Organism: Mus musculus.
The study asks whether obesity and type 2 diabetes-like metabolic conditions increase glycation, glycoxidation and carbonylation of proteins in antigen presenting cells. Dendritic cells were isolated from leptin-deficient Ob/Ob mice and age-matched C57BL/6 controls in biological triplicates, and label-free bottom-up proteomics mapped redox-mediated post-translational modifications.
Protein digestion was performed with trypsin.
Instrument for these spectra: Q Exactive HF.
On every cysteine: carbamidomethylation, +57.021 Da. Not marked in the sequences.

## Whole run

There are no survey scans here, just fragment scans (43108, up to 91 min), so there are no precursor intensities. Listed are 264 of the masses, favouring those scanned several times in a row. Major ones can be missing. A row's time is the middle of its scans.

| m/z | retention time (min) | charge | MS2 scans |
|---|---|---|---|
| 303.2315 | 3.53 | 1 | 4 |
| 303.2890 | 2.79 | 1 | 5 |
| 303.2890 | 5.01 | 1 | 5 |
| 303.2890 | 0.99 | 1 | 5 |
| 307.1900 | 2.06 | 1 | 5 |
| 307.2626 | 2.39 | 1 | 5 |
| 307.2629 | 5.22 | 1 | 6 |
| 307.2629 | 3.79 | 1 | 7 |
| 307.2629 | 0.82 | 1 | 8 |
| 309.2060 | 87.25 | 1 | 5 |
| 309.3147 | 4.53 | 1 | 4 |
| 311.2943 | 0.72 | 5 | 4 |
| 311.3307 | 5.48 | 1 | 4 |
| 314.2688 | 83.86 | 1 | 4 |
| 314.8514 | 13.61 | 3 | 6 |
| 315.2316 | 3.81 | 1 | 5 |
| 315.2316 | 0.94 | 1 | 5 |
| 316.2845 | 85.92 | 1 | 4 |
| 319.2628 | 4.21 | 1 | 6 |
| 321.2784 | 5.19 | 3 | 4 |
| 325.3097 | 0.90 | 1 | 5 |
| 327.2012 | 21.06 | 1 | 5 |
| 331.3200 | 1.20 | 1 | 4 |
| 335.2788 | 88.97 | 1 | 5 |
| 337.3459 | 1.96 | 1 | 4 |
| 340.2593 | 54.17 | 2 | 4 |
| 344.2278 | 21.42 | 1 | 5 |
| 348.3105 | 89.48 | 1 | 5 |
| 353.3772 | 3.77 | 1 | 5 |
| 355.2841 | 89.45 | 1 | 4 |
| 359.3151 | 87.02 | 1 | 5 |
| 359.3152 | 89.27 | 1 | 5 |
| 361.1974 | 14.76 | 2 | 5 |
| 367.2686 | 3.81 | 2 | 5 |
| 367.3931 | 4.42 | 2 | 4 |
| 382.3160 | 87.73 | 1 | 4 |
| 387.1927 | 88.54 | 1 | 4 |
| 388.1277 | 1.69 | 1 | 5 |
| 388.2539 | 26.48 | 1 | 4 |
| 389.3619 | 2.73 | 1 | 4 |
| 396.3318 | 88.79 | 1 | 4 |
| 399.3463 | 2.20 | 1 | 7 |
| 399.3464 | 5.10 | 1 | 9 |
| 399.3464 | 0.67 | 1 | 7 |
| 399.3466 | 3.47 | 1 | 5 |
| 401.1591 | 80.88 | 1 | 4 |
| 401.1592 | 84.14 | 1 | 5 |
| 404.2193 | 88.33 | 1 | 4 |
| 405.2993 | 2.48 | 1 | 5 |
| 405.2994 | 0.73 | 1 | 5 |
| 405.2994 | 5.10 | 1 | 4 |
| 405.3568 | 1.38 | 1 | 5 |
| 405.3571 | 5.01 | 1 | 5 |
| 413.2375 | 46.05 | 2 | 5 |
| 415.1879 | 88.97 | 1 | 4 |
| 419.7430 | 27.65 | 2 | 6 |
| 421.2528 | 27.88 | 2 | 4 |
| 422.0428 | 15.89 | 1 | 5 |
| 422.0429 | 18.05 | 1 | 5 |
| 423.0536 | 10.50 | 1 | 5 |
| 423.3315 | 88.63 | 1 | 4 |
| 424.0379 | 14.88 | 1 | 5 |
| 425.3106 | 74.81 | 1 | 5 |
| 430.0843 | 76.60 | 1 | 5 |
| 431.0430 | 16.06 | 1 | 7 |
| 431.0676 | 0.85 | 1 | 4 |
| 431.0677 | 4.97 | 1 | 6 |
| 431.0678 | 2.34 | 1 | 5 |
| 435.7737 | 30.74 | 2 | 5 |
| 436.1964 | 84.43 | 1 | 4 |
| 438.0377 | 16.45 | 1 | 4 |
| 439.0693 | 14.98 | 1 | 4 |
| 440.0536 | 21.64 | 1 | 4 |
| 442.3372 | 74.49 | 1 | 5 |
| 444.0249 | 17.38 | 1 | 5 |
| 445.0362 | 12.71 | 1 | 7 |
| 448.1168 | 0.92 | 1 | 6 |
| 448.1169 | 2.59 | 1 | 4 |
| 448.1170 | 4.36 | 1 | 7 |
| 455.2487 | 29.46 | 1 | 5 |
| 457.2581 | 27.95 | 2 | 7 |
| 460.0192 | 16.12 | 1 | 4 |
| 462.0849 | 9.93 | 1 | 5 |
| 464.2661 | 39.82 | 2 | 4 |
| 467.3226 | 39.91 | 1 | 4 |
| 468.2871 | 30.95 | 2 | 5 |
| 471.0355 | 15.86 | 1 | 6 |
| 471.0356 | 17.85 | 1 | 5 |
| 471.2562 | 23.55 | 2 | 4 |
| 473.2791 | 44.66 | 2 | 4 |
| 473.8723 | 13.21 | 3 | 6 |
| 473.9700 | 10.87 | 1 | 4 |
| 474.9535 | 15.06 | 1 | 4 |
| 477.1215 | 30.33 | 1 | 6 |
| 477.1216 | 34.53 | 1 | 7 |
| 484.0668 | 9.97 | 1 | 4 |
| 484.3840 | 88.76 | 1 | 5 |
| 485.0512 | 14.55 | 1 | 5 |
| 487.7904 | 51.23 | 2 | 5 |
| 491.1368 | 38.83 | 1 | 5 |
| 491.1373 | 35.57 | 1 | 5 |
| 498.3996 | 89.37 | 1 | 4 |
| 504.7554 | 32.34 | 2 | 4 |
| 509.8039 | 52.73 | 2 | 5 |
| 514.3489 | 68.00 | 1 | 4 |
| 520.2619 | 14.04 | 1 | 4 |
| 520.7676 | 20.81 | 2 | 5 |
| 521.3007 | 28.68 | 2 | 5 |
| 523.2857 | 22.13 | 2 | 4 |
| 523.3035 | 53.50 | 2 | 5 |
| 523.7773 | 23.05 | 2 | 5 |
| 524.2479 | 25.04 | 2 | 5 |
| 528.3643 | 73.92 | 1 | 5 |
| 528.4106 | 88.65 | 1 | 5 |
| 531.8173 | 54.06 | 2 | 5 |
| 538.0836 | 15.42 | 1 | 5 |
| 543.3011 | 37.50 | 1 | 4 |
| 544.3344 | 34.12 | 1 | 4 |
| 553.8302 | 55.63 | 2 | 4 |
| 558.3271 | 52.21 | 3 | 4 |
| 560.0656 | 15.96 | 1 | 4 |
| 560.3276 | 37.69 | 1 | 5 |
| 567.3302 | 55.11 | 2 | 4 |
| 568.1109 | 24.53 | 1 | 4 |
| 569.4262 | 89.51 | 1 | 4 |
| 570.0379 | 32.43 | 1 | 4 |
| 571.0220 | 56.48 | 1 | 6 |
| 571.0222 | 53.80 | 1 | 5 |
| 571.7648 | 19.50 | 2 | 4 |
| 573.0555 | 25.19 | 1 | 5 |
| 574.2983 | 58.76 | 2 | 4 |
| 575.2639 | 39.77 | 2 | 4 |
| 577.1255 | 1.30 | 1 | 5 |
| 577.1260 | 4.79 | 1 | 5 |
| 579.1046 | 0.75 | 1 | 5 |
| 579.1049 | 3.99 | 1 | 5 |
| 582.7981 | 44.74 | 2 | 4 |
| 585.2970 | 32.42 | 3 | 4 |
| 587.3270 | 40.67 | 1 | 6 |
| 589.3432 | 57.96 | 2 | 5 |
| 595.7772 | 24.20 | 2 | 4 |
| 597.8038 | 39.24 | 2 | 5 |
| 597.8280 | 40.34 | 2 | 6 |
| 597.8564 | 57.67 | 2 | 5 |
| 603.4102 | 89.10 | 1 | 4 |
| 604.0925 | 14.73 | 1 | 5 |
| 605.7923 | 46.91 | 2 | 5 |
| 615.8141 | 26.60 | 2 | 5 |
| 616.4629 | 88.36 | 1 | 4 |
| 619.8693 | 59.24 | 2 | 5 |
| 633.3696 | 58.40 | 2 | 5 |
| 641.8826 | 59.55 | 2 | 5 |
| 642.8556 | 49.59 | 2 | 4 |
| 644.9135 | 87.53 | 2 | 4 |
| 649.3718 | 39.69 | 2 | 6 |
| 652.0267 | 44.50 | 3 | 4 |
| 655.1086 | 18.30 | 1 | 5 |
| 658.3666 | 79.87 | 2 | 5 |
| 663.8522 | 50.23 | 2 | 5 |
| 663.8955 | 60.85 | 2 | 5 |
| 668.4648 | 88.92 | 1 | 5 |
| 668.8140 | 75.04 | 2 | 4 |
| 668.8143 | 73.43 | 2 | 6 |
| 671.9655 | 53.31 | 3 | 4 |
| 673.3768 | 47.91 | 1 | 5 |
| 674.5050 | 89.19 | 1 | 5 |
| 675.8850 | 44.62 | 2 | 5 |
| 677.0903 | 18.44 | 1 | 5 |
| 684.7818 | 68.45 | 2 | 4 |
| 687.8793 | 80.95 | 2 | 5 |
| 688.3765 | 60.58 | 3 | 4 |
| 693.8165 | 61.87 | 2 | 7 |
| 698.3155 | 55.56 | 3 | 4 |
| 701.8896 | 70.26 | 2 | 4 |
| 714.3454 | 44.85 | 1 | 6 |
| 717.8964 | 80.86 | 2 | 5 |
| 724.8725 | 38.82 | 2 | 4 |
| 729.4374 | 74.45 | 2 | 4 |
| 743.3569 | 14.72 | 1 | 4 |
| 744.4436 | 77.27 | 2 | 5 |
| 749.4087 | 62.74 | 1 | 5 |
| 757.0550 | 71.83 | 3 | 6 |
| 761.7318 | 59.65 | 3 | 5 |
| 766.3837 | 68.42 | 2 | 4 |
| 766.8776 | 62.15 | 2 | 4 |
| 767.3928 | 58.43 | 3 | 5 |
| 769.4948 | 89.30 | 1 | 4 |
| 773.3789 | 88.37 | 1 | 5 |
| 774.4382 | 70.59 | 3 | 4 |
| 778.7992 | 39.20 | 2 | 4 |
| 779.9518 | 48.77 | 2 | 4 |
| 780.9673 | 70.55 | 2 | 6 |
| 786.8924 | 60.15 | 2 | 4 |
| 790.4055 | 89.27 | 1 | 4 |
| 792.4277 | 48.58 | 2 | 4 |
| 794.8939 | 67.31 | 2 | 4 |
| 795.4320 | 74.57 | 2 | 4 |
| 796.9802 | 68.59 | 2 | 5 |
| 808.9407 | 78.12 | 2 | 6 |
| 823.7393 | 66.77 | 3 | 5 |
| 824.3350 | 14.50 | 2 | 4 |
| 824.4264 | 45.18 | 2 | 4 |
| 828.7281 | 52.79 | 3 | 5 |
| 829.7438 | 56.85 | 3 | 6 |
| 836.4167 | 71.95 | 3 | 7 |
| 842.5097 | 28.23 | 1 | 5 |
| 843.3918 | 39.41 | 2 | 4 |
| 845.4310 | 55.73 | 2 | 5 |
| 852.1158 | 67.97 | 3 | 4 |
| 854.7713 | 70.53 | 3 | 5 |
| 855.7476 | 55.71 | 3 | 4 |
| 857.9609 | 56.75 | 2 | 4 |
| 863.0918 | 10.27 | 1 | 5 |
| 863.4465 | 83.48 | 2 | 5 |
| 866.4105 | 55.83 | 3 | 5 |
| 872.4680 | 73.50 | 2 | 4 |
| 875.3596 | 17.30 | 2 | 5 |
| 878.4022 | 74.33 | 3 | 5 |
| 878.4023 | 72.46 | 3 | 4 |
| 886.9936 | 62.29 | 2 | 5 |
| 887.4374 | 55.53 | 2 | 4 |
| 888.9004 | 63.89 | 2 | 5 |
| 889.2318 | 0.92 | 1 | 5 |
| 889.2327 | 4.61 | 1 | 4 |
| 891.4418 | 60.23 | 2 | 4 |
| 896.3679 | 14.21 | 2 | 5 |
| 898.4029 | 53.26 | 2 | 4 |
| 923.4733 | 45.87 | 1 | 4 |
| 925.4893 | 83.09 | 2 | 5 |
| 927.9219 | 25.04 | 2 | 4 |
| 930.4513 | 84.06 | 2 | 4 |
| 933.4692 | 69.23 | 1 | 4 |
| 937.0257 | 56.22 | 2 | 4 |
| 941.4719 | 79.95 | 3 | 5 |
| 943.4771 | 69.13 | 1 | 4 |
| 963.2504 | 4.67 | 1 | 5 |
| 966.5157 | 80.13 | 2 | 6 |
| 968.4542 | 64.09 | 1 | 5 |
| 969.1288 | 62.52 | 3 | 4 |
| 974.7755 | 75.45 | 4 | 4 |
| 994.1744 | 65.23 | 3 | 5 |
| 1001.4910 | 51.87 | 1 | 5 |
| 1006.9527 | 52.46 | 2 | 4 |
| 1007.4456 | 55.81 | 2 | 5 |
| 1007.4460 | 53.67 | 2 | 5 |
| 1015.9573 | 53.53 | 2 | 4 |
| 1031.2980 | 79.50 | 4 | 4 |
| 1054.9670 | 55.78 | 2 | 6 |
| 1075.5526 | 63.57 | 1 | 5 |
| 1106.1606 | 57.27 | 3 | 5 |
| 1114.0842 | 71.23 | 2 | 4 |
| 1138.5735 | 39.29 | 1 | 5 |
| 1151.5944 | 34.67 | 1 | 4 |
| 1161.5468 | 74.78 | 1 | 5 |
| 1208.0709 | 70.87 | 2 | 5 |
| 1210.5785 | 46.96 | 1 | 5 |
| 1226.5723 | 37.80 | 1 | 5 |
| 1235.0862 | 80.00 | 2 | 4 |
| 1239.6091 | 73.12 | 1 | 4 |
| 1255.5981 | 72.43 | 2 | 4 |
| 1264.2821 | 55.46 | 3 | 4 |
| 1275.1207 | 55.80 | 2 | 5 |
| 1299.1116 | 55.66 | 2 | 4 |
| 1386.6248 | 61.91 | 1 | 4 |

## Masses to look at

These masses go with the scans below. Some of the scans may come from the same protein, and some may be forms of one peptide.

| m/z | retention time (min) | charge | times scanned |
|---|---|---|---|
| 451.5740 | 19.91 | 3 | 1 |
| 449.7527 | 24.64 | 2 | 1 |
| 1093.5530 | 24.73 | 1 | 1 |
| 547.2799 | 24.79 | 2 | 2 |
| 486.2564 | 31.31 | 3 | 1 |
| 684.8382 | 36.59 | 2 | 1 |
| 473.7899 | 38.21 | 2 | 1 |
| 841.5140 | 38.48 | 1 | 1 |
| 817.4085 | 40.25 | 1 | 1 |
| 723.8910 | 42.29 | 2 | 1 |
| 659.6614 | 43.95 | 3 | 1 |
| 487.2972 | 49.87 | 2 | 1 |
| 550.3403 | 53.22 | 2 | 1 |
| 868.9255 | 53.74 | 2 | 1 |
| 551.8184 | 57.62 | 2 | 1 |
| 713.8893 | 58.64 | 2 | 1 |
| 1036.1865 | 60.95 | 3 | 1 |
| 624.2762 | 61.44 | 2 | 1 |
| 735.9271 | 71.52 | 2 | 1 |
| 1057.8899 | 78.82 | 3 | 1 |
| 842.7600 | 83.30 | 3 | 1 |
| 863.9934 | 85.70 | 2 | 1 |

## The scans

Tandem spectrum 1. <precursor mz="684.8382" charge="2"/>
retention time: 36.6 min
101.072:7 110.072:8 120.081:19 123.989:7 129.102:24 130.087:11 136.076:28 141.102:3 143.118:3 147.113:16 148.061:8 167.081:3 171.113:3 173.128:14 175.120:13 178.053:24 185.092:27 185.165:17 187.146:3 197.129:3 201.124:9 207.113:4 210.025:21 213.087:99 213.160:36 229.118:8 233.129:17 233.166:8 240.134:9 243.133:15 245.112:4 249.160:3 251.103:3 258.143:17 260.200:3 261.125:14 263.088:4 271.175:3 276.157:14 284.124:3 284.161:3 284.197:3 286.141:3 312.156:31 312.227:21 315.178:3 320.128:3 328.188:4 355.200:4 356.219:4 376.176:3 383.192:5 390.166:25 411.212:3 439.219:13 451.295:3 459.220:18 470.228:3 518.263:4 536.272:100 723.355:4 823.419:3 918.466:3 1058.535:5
Top hit: PDVAYSSIPYEK, probability 0.99
Explained peaks: y1-H2O (129.10); y1-NH3 (130.09); Y immonium (136.08); int VA-CO (143.12); y1 (147.11); int VA (171.11); int SI-CO (173.13); a2 (185.09); int SI (201.12); b2 (213.09); int PY-CO (233.13); int YS (251.10); y2-H2O (258.14); int PY (261.13); y2 (276.16); a3 (284.16); int DVA (286.14); b3 (312.16); a4 (355.20); b4 (383.19); int PYE (390.17); y3 (439.22); y4-H2O (518.26); y4 (536.27); y7 (823.42)

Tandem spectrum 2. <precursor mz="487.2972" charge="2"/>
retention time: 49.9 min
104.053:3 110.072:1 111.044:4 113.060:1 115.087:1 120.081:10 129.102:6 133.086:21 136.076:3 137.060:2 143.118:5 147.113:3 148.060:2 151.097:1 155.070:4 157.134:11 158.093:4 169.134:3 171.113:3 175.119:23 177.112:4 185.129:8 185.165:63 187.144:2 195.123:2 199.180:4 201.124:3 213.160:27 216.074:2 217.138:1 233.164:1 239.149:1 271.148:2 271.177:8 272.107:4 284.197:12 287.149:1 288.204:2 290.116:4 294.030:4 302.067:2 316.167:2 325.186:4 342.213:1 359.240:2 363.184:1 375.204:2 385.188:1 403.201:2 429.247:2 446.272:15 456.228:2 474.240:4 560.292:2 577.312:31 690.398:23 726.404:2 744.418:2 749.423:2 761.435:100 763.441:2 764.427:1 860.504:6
Top hit: LVALMSAIR, probability 0.99
Explained peaks: M immonium (104.05); int VA-CO (143.12); int AL-CO (157.13); y1-NH3 (158.09); int VA (171.11); y1 (175.12); int AL (185.13); a2 (185.17); b2 (213.16); y2-NH3 (271.18); int MSA-H2O (272.11); b3 (284.20); y2 (288.20); int MSA (290.12); int ALM (316.17); y3-NH3 (342.21); y3 (359.24); int ALMS (403.20); y4-NH3 (429.25); y4 (446.27); y5-NH3 (560.29); y5 (577.31); y6 (690.40); y7 (761.44); y8 (860.50)

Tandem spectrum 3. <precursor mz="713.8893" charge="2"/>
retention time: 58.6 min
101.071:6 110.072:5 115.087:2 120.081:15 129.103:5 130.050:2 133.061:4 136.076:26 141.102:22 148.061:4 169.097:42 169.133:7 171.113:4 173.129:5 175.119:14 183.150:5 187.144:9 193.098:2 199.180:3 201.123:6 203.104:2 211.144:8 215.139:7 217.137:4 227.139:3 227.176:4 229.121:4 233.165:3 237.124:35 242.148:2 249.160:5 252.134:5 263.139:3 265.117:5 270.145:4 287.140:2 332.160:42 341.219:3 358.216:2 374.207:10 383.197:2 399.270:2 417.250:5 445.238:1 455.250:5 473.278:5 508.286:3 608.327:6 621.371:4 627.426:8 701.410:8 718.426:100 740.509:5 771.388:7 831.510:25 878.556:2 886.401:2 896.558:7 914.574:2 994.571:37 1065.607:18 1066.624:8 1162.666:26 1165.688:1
Top hit: TYPAYLPLYVAR, probability 0.99
Explained peaks: Y immonium (136.08); int PA-CO (141.10); int PA (169.10); int VA (171.11); y1 (175.12); int LP-CO (183.15); int LP (211.14); a2 (237.12); int YV (263.14); b2 (265.12); int YPA (332.16); int YLP (374.21); int PLYV (473.28); y4 (508.29); y5 (621.37); y6 (718.43); y7 (831.51); y8 (994.57); y9 (1065.61); y10 (1162.67)

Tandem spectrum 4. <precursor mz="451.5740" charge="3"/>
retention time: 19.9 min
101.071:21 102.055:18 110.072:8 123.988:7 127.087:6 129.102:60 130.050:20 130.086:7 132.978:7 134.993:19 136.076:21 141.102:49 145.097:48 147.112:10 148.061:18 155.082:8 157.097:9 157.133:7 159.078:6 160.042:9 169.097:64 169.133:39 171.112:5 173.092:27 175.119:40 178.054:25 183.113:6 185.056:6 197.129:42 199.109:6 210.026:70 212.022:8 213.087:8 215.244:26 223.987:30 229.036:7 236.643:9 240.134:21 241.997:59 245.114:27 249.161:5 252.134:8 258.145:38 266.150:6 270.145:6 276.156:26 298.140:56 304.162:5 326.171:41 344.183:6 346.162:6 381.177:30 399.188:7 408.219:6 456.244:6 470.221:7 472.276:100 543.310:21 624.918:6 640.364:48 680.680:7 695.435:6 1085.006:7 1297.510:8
Top hit: TAPAETAAPAPVEK, probability 0.99
Explained peaks: E immonium (102.06); y1-H2O (129.10); y1-NH3 (130.09); a2 (145.10); y1 (147.11); b2-H2O (155.08); b2 (173.09); y4++ (236.64); int APA (240.13); b3-H2O (252.13); y2-H2O (258.15); int PAP (266.15); b3 (270.15); y2 (276.16); int PAE (298.14); int PVE (326.17); int PAET (399.19); b5 (470.22); y4 (472.28); y5 (543.31); y6 (640.36)

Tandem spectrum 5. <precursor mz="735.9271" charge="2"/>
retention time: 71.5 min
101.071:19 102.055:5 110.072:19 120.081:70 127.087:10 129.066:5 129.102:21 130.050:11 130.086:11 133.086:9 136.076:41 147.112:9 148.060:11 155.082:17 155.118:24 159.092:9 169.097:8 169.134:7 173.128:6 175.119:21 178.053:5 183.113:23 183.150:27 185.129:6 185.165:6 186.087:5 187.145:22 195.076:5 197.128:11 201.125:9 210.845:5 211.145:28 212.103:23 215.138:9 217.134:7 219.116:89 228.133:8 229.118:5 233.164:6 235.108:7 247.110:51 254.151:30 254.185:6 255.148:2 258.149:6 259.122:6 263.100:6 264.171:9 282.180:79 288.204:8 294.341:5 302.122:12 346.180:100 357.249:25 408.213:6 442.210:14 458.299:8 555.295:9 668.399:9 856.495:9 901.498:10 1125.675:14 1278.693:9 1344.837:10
Top hit: no reliable match

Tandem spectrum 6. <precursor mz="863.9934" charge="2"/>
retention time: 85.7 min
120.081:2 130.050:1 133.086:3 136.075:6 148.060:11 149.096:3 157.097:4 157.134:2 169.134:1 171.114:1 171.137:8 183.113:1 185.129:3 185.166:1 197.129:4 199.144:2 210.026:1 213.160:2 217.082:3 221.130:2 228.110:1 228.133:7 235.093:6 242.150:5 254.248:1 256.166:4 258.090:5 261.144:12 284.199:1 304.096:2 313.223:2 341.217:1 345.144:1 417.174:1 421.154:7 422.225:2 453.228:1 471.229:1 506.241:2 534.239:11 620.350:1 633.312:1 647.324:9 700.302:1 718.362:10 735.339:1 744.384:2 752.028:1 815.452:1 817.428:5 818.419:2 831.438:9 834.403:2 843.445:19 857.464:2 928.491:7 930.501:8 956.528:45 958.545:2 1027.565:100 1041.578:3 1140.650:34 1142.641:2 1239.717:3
Top hit: VPIPCYLIALVVGALE, probability 0.99
Explained peaks: y1-H2O (130.05); Y immonium (136.08); y1 (148.06); int VG (157.10); int IA-CO (157.13); a2 (169.13); int IA (185.13); int LV-CO (185.17); b2 (197.13); int VV (199.14); int LV (213.16); int VGA (228.13); int GAL (242.15); int VVG (256.17); int PC (258.09); y2 (261.14); int ALV (284.20); int VGAL (341.22); int PCY (421.15); int IPCY (534.24); int PCYLI (647.32); int PCYLIA (718.36); a7 (815.45); b7 (843.45); b8 (956.53); b9 (1027.57); b10 (1140.65); b11 (1239.72)

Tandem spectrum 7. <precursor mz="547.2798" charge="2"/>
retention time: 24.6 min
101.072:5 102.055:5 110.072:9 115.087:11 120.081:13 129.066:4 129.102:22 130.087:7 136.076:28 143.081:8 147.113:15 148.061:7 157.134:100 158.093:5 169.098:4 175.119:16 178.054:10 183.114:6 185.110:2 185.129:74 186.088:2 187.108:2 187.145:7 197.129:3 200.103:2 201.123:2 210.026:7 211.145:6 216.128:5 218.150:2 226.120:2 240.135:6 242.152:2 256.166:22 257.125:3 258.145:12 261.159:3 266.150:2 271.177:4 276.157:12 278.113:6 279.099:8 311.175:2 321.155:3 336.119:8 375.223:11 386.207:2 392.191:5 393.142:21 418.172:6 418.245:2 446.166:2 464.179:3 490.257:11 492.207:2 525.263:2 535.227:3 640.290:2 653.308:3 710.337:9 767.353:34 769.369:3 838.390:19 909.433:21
Top hit: ALAAGGYDVEK, probability 0.99
Explained peaks: int AG-CO (101.07); E immonium (102.06); int AA-CO (115.09); int AG (129.07); y1-H2O (129.10); y1-NH3 (130.09); Y immonium (136.08); int AA (143.08); y1 (147.11); a2 (157.13); b2 (185.13); int AGG (186.09); int AAG (200.10); b3 (256.17); int AAGG (257.13); y2-H2O (258.15); y2 (276.16); int GGY (278.11); int YD (279.10); int GYD (336.12); y3 (375.22); int GGYD (393.14); y4 (490.26); y5 (653.31); y6 (710.34); y7 (767.35); y8 (838.39); y9 (909.43)

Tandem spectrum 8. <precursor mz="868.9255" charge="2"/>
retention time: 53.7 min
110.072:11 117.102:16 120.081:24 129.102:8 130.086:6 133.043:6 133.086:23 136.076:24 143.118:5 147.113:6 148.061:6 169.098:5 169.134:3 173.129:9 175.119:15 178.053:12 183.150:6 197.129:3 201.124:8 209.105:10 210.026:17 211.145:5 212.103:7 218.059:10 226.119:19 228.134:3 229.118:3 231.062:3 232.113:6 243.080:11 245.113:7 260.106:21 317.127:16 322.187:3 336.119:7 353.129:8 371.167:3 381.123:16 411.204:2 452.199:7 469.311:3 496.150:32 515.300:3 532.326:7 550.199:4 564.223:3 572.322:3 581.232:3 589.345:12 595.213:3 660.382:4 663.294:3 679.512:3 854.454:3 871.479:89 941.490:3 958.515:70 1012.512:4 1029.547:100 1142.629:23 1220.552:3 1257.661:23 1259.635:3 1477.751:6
Top hit: VCGYDIASPNAGPLFR, probability 0.99
Explained peaks: F immonium (120.08); C(cam) immonium (133.04); Y immonium (136.08); y1 (175.12); int PL-CO (183.15); int DI-CO (201.12); int PL (211.15); int PN (212.10); int CG (218.06); int AGP (226.12); int DI (229.12); a2 (232.11); b2 (260.11); b3 (317.13); y2 (322.19); int GYD (336.12); int CGY (381.12); int CGYD (496.15); y4-NH3 (515.30); y4 (532.33); y5-NH3 (572.32); y5 (589.35); b5 (595.21); y6 (660.38); y8-NH3 (854.45); y8 (871.48); y9-NH3 (941.49); y9 (958.52); y10-NH3 (1012.51); y10 (1029.55); y11 (1142.63); y12 (1257.66); y14 (1477.75)

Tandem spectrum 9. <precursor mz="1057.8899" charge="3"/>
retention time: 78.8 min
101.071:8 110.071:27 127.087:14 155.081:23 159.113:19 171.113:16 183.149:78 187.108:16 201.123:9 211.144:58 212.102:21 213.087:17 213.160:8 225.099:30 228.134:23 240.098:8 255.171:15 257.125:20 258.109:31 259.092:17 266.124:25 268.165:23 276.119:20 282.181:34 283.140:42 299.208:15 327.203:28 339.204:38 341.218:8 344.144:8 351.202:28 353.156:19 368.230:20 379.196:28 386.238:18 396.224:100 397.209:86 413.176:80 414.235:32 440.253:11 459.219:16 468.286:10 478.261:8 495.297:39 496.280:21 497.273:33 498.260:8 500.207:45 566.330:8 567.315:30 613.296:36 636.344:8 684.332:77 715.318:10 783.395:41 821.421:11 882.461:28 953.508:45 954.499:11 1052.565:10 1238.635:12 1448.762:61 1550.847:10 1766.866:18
Top hit: no reliable match

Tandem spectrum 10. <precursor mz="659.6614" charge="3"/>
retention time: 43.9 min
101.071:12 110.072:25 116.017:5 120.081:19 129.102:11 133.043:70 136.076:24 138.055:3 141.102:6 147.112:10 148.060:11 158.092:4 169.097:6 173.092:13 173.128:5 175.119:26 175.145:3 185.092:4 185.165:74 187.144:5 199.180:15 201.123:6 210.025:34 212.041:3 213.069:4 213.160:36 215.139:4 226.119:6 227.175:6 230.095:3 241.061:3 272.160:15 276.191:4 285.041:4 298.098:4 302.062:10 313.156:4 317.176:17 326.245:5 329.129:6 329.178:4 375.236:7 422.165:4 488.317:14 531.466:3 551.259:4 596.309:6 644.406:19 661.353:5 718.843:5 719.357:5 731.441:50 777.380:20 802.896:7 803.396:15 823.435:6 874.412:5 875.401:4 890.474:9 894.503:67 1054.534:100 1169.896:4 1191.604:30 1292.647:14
Top hit: LVCPAGSTHCYSGVLSLR, probability 0.99
Explained peaks: H immonium (110.07); C(cam) immonium (133.04); Y immonium (136.08); int PA-CO (141.10); y1-NH3 (158.09); int PA (169.10); int LS-CO (173.13); y1 (175.12); a2 (185.17); int LS (201.12); b2 (213.16); int PAG (226.12); int HC (298.10); int CPA (329.13); y3 (375.24); y4 (488.32); int PAGSTH (551.26); y10++ (596.31); y6 (644.41); y13++ (718.84); y7 (731.44); y15++ (802.90); y16-NH3++ (874.41); y8 (894.50); y9 (1054.53); y10 (1191.60); y11 (1292.65)

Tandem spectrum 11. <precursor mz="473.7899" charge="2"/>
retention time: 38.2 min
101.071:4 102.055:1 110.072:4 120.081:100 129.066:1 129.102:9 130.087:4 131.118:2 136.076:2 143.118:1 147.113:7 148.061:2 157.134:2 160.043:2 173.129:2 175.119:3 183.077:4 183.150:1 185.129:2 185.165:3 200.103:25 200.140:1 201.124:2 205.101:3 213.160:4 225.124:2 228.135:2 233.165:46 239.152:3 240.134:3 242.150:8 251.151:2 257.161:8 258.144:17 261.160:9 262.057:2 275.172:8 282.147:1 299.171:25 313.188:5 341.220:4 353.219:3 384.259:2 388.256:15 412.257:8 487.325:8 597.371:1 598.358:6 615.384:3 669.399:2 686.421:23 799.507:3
Top hit: FLAQVLQK, probability 0.99
Explained peaks: Q immonium (101.07); F immonium (120.08); y1-H2O (129.10); y1-NH3 (130.09); y1 (147.11); int LA-CO (157.13); int LA (185.13); int VL-CO (185.17); int AQ (200.10); int QV-CO (200.14); int VL (213.16); int QV (228.14); a2 (233.17); int LQ (242.15); y2-H2O (257.16); y2-NH3 (258.14); b2 (261.16); y2 (275.17); int AQV (299.17); int LAQ (313.19); int QVL (341.22); y3 (388.26); int LAQV (412.26); y4 (487.33); y5-NH3 (598.36); y5 (615.38); y6-NH3 (669.40); y6 (686.42); y7 (799.51)

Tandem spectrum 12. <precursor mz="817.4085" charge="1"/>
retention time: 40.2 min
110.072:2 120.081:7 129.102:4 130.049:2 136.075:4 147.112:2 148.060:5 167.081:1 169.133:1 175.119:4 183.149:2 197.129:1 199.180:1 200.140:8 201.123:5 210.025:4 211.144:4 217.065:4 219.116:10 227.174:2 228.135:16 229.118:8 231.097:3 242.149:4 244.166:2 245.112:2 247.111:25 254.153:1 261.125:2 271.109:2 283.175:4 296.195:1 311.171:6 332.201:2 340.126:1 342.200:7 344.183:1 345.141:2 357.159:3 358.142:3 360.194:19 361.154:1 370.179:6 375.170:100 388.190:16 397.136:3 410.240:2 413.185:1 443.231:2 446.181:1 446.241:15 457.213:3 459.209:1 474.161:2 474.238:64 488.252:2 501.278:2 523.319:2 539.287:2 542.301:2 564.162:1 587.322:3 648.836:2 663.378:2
Top hit: TELDSPR, probability 0.95
Explained peaks: y1 (175.12); b2 (231.10); b3 (344.18); y4-NH3 (457.21); b4 (459.21); y4 (474.24); y5 (587.32)

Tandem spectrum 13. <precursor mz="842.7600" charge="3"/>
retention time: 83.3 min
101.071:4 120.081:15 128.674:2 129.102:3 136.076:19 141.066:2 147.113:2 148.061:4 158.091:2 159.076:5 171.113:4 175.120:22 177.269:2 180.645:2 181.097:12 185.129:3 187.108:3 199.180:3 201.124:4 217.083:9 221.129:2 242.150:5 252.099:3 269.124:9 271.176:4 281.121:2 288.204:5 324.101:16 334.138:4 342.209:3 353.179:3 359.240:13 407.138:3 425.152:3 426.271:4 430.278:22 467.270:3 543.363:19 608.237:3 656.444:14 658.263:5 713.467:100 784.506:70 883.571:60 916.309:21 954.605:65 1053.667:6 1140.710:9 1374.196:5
Top hit: YCTFNDDIQGTASVAVAGLLAALR, probability 0.99
Explained peaks: Q immonium (101.07); F immonium (120.08); Y immonium (136.08); int GT-H2O (141.07); y1-NH3 (158.09); int GT (159.08); int VA (171.11); y1 (175.12); int LA (185.13); int SV (187.11); int IQ (242.15); y2-NH3 (271.18); y2 (288.20); b2 (324.10); y3-NH3 (342.21); y3 (359.24); b3-H2O (407.14); b3 (425.15); y4 (430.28); y5 (543.36); y6 (656.44); y7 (713.47); y8 (784.51); y9 (883.57); b7 (916.31); y10 (954.61); y11 (1053.67); y12 (1140.71)

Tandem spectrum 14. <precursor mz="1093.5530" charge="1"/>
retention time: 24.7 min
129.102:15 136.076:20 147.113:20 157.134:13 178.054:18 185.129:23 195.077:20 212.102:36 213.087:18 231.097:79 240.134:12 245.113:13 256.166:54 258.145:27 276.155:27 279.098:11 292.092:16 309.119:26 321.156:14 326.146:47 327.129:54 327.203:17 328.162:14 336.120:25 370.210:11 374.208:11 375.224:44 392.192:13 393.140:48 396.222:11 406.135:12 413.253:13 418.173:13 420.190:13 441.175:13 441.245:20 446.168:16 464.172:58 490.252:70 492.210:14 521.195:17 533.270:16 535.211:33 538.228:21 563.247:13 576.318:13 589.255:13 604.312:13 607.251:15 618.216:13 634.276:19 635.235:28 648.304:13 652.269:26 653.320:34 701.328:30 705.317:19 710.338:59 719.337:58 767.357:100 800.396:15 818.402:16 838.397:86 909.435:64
Same neutral mass as scan 7, in a different charge state and at about the same time. The peaks in common include that scan's y2, y3, y4, y5, y6, y7, y8 and y9.
Top hit: ALAAGGYDVEK, probability 0.99
Explained peaks: y1-H2O (129.10); Y immonium (136.08); y1 (147.11); a2 (157.13); b2 (185.13); b3 (256.17); y2-H2O (258.15); y2 (276.16); int YD (279.10); b4 (327.20); int GYD (336.12); y3 (375.22); int GGYD (393.14); a6 (413.25); b6 (441.25); y4 (490.25); a7 (576.32); b7 (604.31); y5 (653.32); b8-H2O (701.33); y6 (710.34); b8 (719.34); y7 (767.36); b9-H2O (800.40); b9 (818.40); y8 (838.40); y9 (909.44)

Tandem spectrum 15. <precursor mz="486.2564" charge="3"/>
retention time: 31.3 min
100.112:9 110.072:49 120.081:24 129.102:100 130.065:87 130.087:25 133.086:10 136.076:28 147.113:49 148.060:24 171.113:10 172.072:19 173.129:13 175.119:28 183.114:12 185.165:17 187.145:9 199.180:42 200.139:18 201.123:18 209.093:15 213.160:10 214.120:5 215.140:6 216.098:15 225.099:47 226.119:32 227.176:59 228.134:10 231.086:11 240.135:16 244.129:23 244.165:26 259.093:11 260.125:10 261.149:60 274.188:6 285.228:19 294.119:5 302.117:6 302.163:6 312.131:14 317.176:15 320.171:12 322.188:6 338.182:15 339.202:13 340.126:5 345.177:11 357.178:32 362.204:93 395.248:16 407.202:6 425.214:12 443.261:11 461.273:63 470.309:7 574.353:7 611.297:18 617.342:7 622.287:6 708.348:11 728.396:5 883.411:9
Top hit: ISHSWTGNLVTNK, probability 0.99
Explained peaks: H immonium (110.07); y1-H2O (129.10); y1-NH3 (130.09); y1 (147.11); a2 (173.13); b2-H2O (183.11); b2 (201.12); y2-NH3 (244.13); int SHS-H2O (294.12); int SHS (312.13); b3-H2O (320.17); b3 (338.18); y3-NH3 (345.18); y3 (362.20); b4-H2O (407.20); b4 (425.21); y4-H2O (443.26); y4 (461.27); y5 (574.35); b5 (611.30); y7-NH3 (728.40); b8 (883.41)

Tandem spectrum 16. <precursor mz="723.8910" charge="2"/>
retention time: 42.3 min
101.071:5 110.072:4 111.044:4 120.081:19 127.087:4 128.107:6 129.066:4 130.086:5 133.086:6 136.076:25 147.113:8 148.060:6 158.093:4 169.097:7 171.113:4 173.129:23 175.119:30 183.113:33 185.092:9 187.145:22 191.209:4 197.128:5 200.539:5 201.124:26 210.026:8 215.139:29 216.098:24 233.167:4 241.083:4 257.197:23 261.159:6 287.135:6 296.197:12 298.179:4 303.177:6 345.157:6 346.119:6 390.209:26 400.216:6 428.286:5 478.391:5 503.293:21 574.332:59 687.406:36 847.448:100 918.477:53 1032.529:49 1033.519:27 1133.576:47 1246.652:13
Top hit: VTLTNACIALSQR, probability 0.99
Explained peaks: Q immonium (101.07); y1-NH3 (158.09); a2 (173.13); y1 (175.12); b2-H2O (183.11); int TL-CO (187.15); int TL-H2O (197.13); b2 (201.12); int TL (215.14); int TN (216.10); int TNA (287.14); b3-H2O (296.20); y2 (303.18); int ACI (345.16); int NAC (346.12); y3 (390.21); int LTNA (400.22); y4 (503.29); y5 (574.33); y6 (687.41); y7 (847.45); y8 (918.48); y9 (1032.53); y10 (1133.58); y11 (1246.65)

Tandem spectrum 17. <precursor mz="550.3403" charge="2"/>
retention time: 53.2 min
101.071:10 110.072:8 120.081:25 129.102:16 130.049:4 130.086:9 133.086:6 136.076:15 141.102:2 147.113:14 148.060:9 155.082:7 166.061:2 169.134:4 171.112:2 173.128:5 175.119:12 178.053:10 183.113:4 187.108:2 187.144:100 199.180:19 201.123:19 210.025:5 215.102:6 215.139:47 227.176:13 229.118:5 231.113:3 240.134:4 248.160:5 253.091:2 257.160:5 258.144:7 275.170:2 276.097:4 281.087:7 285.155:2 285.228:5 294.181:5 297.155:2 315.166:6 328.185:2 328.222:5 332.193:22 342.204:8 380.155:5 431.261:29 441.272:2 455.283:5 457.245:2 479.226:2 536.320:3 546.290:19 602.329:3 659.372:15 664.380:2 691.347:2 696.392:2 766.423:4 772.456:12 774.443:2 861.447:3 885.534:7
Top hit: TLLLIDVGQK, probability 0.99
Explained peaks: Q immonium (101.07); y1-H2O (129.10); y1-NH3 (130.09); y1 (147.11); int DV-CO (187.11); a2 (187.14); int LL-CO (199.18); int ID-CO (201.12); int DV (215.10); b2 (215.14); int LL (227.18); int ID (229.12); y2-H2O (257.16); y2-NH3 (258.14); y2 (275.17); int VGQ (285.16); y3-NH3 (315.17); int IDV (328.19); b3 (328.22); y3 (332.19); int LID (342.20); y4 (431.26); int LIDV (441.27); y5 (546.29); y6 (659.37); y7 (772.46); y8 (885.53)

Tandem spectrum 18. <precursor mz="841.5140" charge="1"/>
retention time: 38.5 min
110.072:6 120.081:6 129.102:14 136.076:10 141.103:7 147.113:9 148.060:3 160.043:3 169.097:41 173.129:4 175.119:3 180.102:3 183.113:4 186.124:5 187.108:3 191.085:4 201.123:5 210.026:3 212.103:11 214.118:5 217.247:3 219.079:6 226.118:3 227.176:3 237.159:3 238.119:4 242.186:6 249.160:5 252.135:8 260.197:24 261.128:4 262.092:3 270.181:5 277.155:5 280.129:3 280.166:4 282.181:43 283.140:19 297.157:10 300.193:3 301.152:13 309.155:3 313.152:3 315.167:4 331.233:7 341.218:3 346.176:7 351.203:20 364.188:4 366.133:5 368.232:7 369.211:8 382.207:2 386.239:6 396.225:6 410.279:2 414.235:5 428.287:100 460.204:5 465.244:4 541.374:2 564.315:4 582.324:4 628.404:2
Top hit: GGVSLPALK, probability 0.99
Explained peaks: y1-H2O (129.10); y1 (147.11); a3 (186.12); b3 (214.12); y2-H2O (242.19); y2 (260.20); int LPA (282.18); b4-H2O (283.14); int VSL (300.19); b4 (301.15); y3 (331.23); int SLPA (369.21); a5 (386.24); b5-H2O (396.23); y4-H2O (410.28); b5 (414.24); y4 (428.29); y5 (541.37); b7-H2O (564.32); b7 (582.32); y6 (628.40)

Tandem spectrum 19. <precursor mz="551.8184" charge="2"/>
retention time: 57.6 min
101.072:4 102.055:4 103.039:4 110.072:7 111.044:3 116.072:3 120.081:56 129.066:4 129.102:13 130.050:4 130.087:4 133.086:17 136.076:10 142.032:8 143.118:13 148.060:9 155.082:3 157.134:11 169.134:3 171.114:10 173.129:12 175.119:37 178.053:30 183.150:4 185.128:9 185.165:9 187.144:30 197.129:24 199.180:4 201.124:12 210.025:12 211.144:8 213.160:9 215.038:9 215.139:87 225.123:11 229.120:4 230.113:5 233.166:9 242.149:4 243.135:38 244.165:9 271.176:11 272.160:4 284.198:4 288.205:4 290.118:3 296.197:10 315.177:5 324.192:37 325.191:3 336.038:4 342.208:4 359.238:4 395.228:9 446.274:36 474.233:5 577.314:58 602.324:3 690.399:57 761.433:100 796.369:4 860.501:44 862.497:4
Compared with scan 2, the neutral mass is about 129.04 Da heavier. Recurring here: scan 2's y1, y2, y3, y4, y5, y6, y7 and y8. Shifted by that mass: scan 2's b2 to 342.21 (b3 here).
Top hit: ELVALMSAIR, probability 0.99
Explained peaks: a1 (102.06); int VA-CO (143.12); int AL-CO (157.13); int VA (171.11); y1 (175.12); int AL (185.13); int LV-CO (185.17); int LV (213.16); a2 (215.14); b2-H2O (225.12); b2 (243.14); y2-NH3 (271.18); int SAI (272.16); int LVA (284.20); y2 (288.21); int MSA (290.12); b3-H2O (324.19); b3 (342.21); y3 (359.24); b4-H2O (395.23); y4 (446.27); y5 (577.31); y6 (690.40); y7 (761.43); y8 (860.50)

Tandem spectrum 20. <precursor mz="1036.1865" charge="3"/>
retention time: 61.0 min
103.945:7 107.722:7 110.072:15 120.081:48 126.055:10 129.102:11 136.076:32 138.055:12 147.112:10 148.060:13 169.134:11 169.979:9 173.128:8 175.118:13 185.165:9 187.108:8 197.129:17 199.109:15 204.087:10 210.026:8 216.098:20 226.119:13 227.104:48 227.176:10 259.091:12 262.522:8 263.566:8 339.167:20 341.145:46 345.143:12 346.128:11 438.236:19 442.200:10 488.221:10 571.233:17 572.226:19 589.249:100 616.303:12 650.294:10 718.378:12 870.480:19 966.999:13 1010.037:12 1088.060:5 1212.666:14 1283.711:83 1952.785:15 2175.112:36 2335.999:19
Top hit: GIYLRDPVQVAAPSDHGVGIEPVFPENTE, probability 0.90
Explained peaks: H immonium (110.07); F immonium (120.08); Y immonium (136.08); y1 (148.06); int PV-CO (169.13); int PV (197.13); int EP-CO (199.11); int NT (216.10); int EP (227.10); int PEN (341.15); y3-H2O (345.14); y3-NH3 (346.13); y5-H2O (571.23); y5-NH3 (572.23); y5 (589.25); b6 (718.38); b19++ (967.00); b21++ (1088.06); b11 (1212.67); b12 (1283.71); b21 (2175.11)

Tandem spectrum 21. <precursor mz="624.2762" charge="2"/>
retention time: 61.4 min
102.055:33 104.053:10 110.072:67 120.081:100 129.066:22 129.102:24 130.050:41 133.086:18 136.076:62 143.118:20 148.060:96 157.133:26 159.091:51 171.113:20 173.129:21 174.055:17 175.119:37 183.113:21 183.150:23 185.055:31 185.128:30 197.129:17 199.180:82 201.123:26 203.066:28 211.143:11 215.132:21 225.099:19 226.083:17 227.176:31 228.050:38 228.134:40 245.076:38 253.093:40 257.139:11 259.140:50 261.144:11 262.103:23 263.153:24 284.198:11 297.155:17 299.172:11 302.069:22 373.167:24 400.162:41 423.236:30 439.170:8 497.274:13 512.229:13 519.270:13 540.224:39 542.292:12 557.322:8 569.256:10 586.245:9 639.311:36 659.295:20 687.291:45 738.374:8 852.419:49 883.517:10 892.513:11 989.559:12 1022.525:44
Top hit: TWDHFWLNE, probability 0.98
Explained peaks: E immonium (102.06); H immonium (110.07); F immonium (120.08); y1-H2O (130.05); y1 (148.06); W immonium (159.09); y2-NH3 (245.08); y2 (262.10); int DHF (400.16); int WDH (439.17); a4 (512.23); b4 (540.22); int WDHF (586.25); a5 (659.30); b5 (687.29)

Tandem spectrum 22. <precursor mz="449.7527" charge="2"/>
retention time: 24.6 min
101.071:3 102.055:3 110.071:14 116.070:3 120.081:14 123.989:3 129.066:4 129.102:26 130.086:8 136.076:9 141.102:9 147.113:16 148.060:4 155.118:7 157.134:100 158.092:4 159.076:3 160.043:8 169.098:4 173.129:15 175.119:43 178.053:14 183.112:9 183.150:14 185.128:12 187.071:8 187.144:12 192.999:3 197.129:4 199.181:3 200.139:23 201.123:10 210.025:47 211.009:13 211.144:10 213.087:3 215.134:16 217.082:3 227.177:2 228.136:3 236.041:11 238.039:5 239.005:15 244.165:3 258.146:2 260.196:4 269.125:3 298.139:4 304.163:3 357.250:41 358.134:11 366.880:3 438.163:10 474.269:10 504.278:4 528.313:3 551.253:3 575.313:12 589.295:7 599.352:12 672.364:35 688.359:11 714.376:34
Top hit: AIDAGNPLK, probability 0.99
Explained peaks: y1-H2O (129.10); y1-NH3 (130.09); y1 (147.11); a2 (157.13); b2 (185.13); y2 (260.20); int GNP (269.13); y3 (357.25); int DAGN (358.13); y5 (528.31); y6 (599.35); y7 (714.38)

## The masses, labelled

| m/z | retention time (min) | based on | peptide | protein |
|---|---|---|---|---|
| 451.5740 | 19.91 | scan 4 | TAPAETAAPAPVEK | H1-5 |
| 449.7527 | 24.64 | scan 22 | AIDAGNPLK | Iqgap2 |
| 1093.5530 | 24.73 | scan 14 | ALAAGGYDVEK | H1-5 |
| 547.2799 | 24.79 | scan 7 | ALAAGGYDVEK | H1-5 |
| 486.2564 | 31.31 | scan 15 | ISHSWTGNLVTNK | Lta4h |
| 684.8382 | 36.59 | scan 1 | PDVAYSSIPYEK | Lta4h |
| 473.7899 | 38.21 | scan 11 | FLAQVLQK | Lta4h |
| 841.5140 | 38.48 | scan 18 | GGVSLPALK | H1-5 |
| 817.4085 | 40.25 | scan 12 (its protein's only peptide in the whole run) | TELDSPR | Rad17 (or a close relative) (rests on one peptide) |
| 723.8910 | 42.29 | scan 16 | VTLTNACIALSQR | Lta4h |
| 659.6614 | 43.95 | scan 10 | LVCPAGSTHCYSGVLSLR | Cd177 |
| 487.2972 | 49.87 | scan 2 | LVALMSAIR | Lta4h |
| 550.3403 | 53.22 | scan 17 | TLLLIDVGQK | Cd177 |
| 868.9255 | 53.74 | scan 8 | VCGYDIASPNAGPLFR | Tpp2 |
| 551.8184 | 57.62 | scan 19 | ELVALMSAIR | Lta4h |
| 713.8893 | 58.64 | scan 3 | TYPAYLPLYVAR | Tpp2 |
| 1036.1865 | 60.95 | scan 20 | GIYLRDPVQVAAPSDHGVGIEPVFPENTE | Tpp2 |
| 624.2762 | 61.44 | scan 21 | TWDHFWLNE | Lta4h |
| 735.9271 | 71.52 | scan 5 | unlabelled | - |
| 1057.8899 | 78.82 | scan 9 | unlabelled | - |
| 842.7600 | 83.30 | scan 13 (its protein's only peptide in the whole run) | YCTFNDDIQGTASVAVAGLLAALR | Me1 (rests on one peptide) |
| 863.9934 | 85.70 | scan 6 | VPIPCYLIALVVGALE | Lta4h |

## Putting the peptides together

- Scans 1, 2, 6, 11, 15, 16, 19 and 21: 8 peptides of Leukotriene A-4 hydrolase (Lta4h, P24527). These scans cover residues 166-175, 196-211, 298-319, 375-386, 463-475 and 503-510 of its 611 residues.
- Scans 3, 8 and 20: 3 peptides of Tripeptidyl-peptidase 2 (Tpp2, Q64514). These scans cover residues 532-560, 613-628 and 1061-1072 of its 1262 residues.
- Scans 4, 7, 14 and 18: 3 peptides of Histone H1.5 (H1-5, P43276). These scans cover residues 4-17, 55-63 and 65-75 of its 223 residues.
- Scans 10 and 17: 2 peptides of CD177 antigen (Cd177, Q8R2S8). These scans cover residues 337-354 and 627-636 of its 817 residues.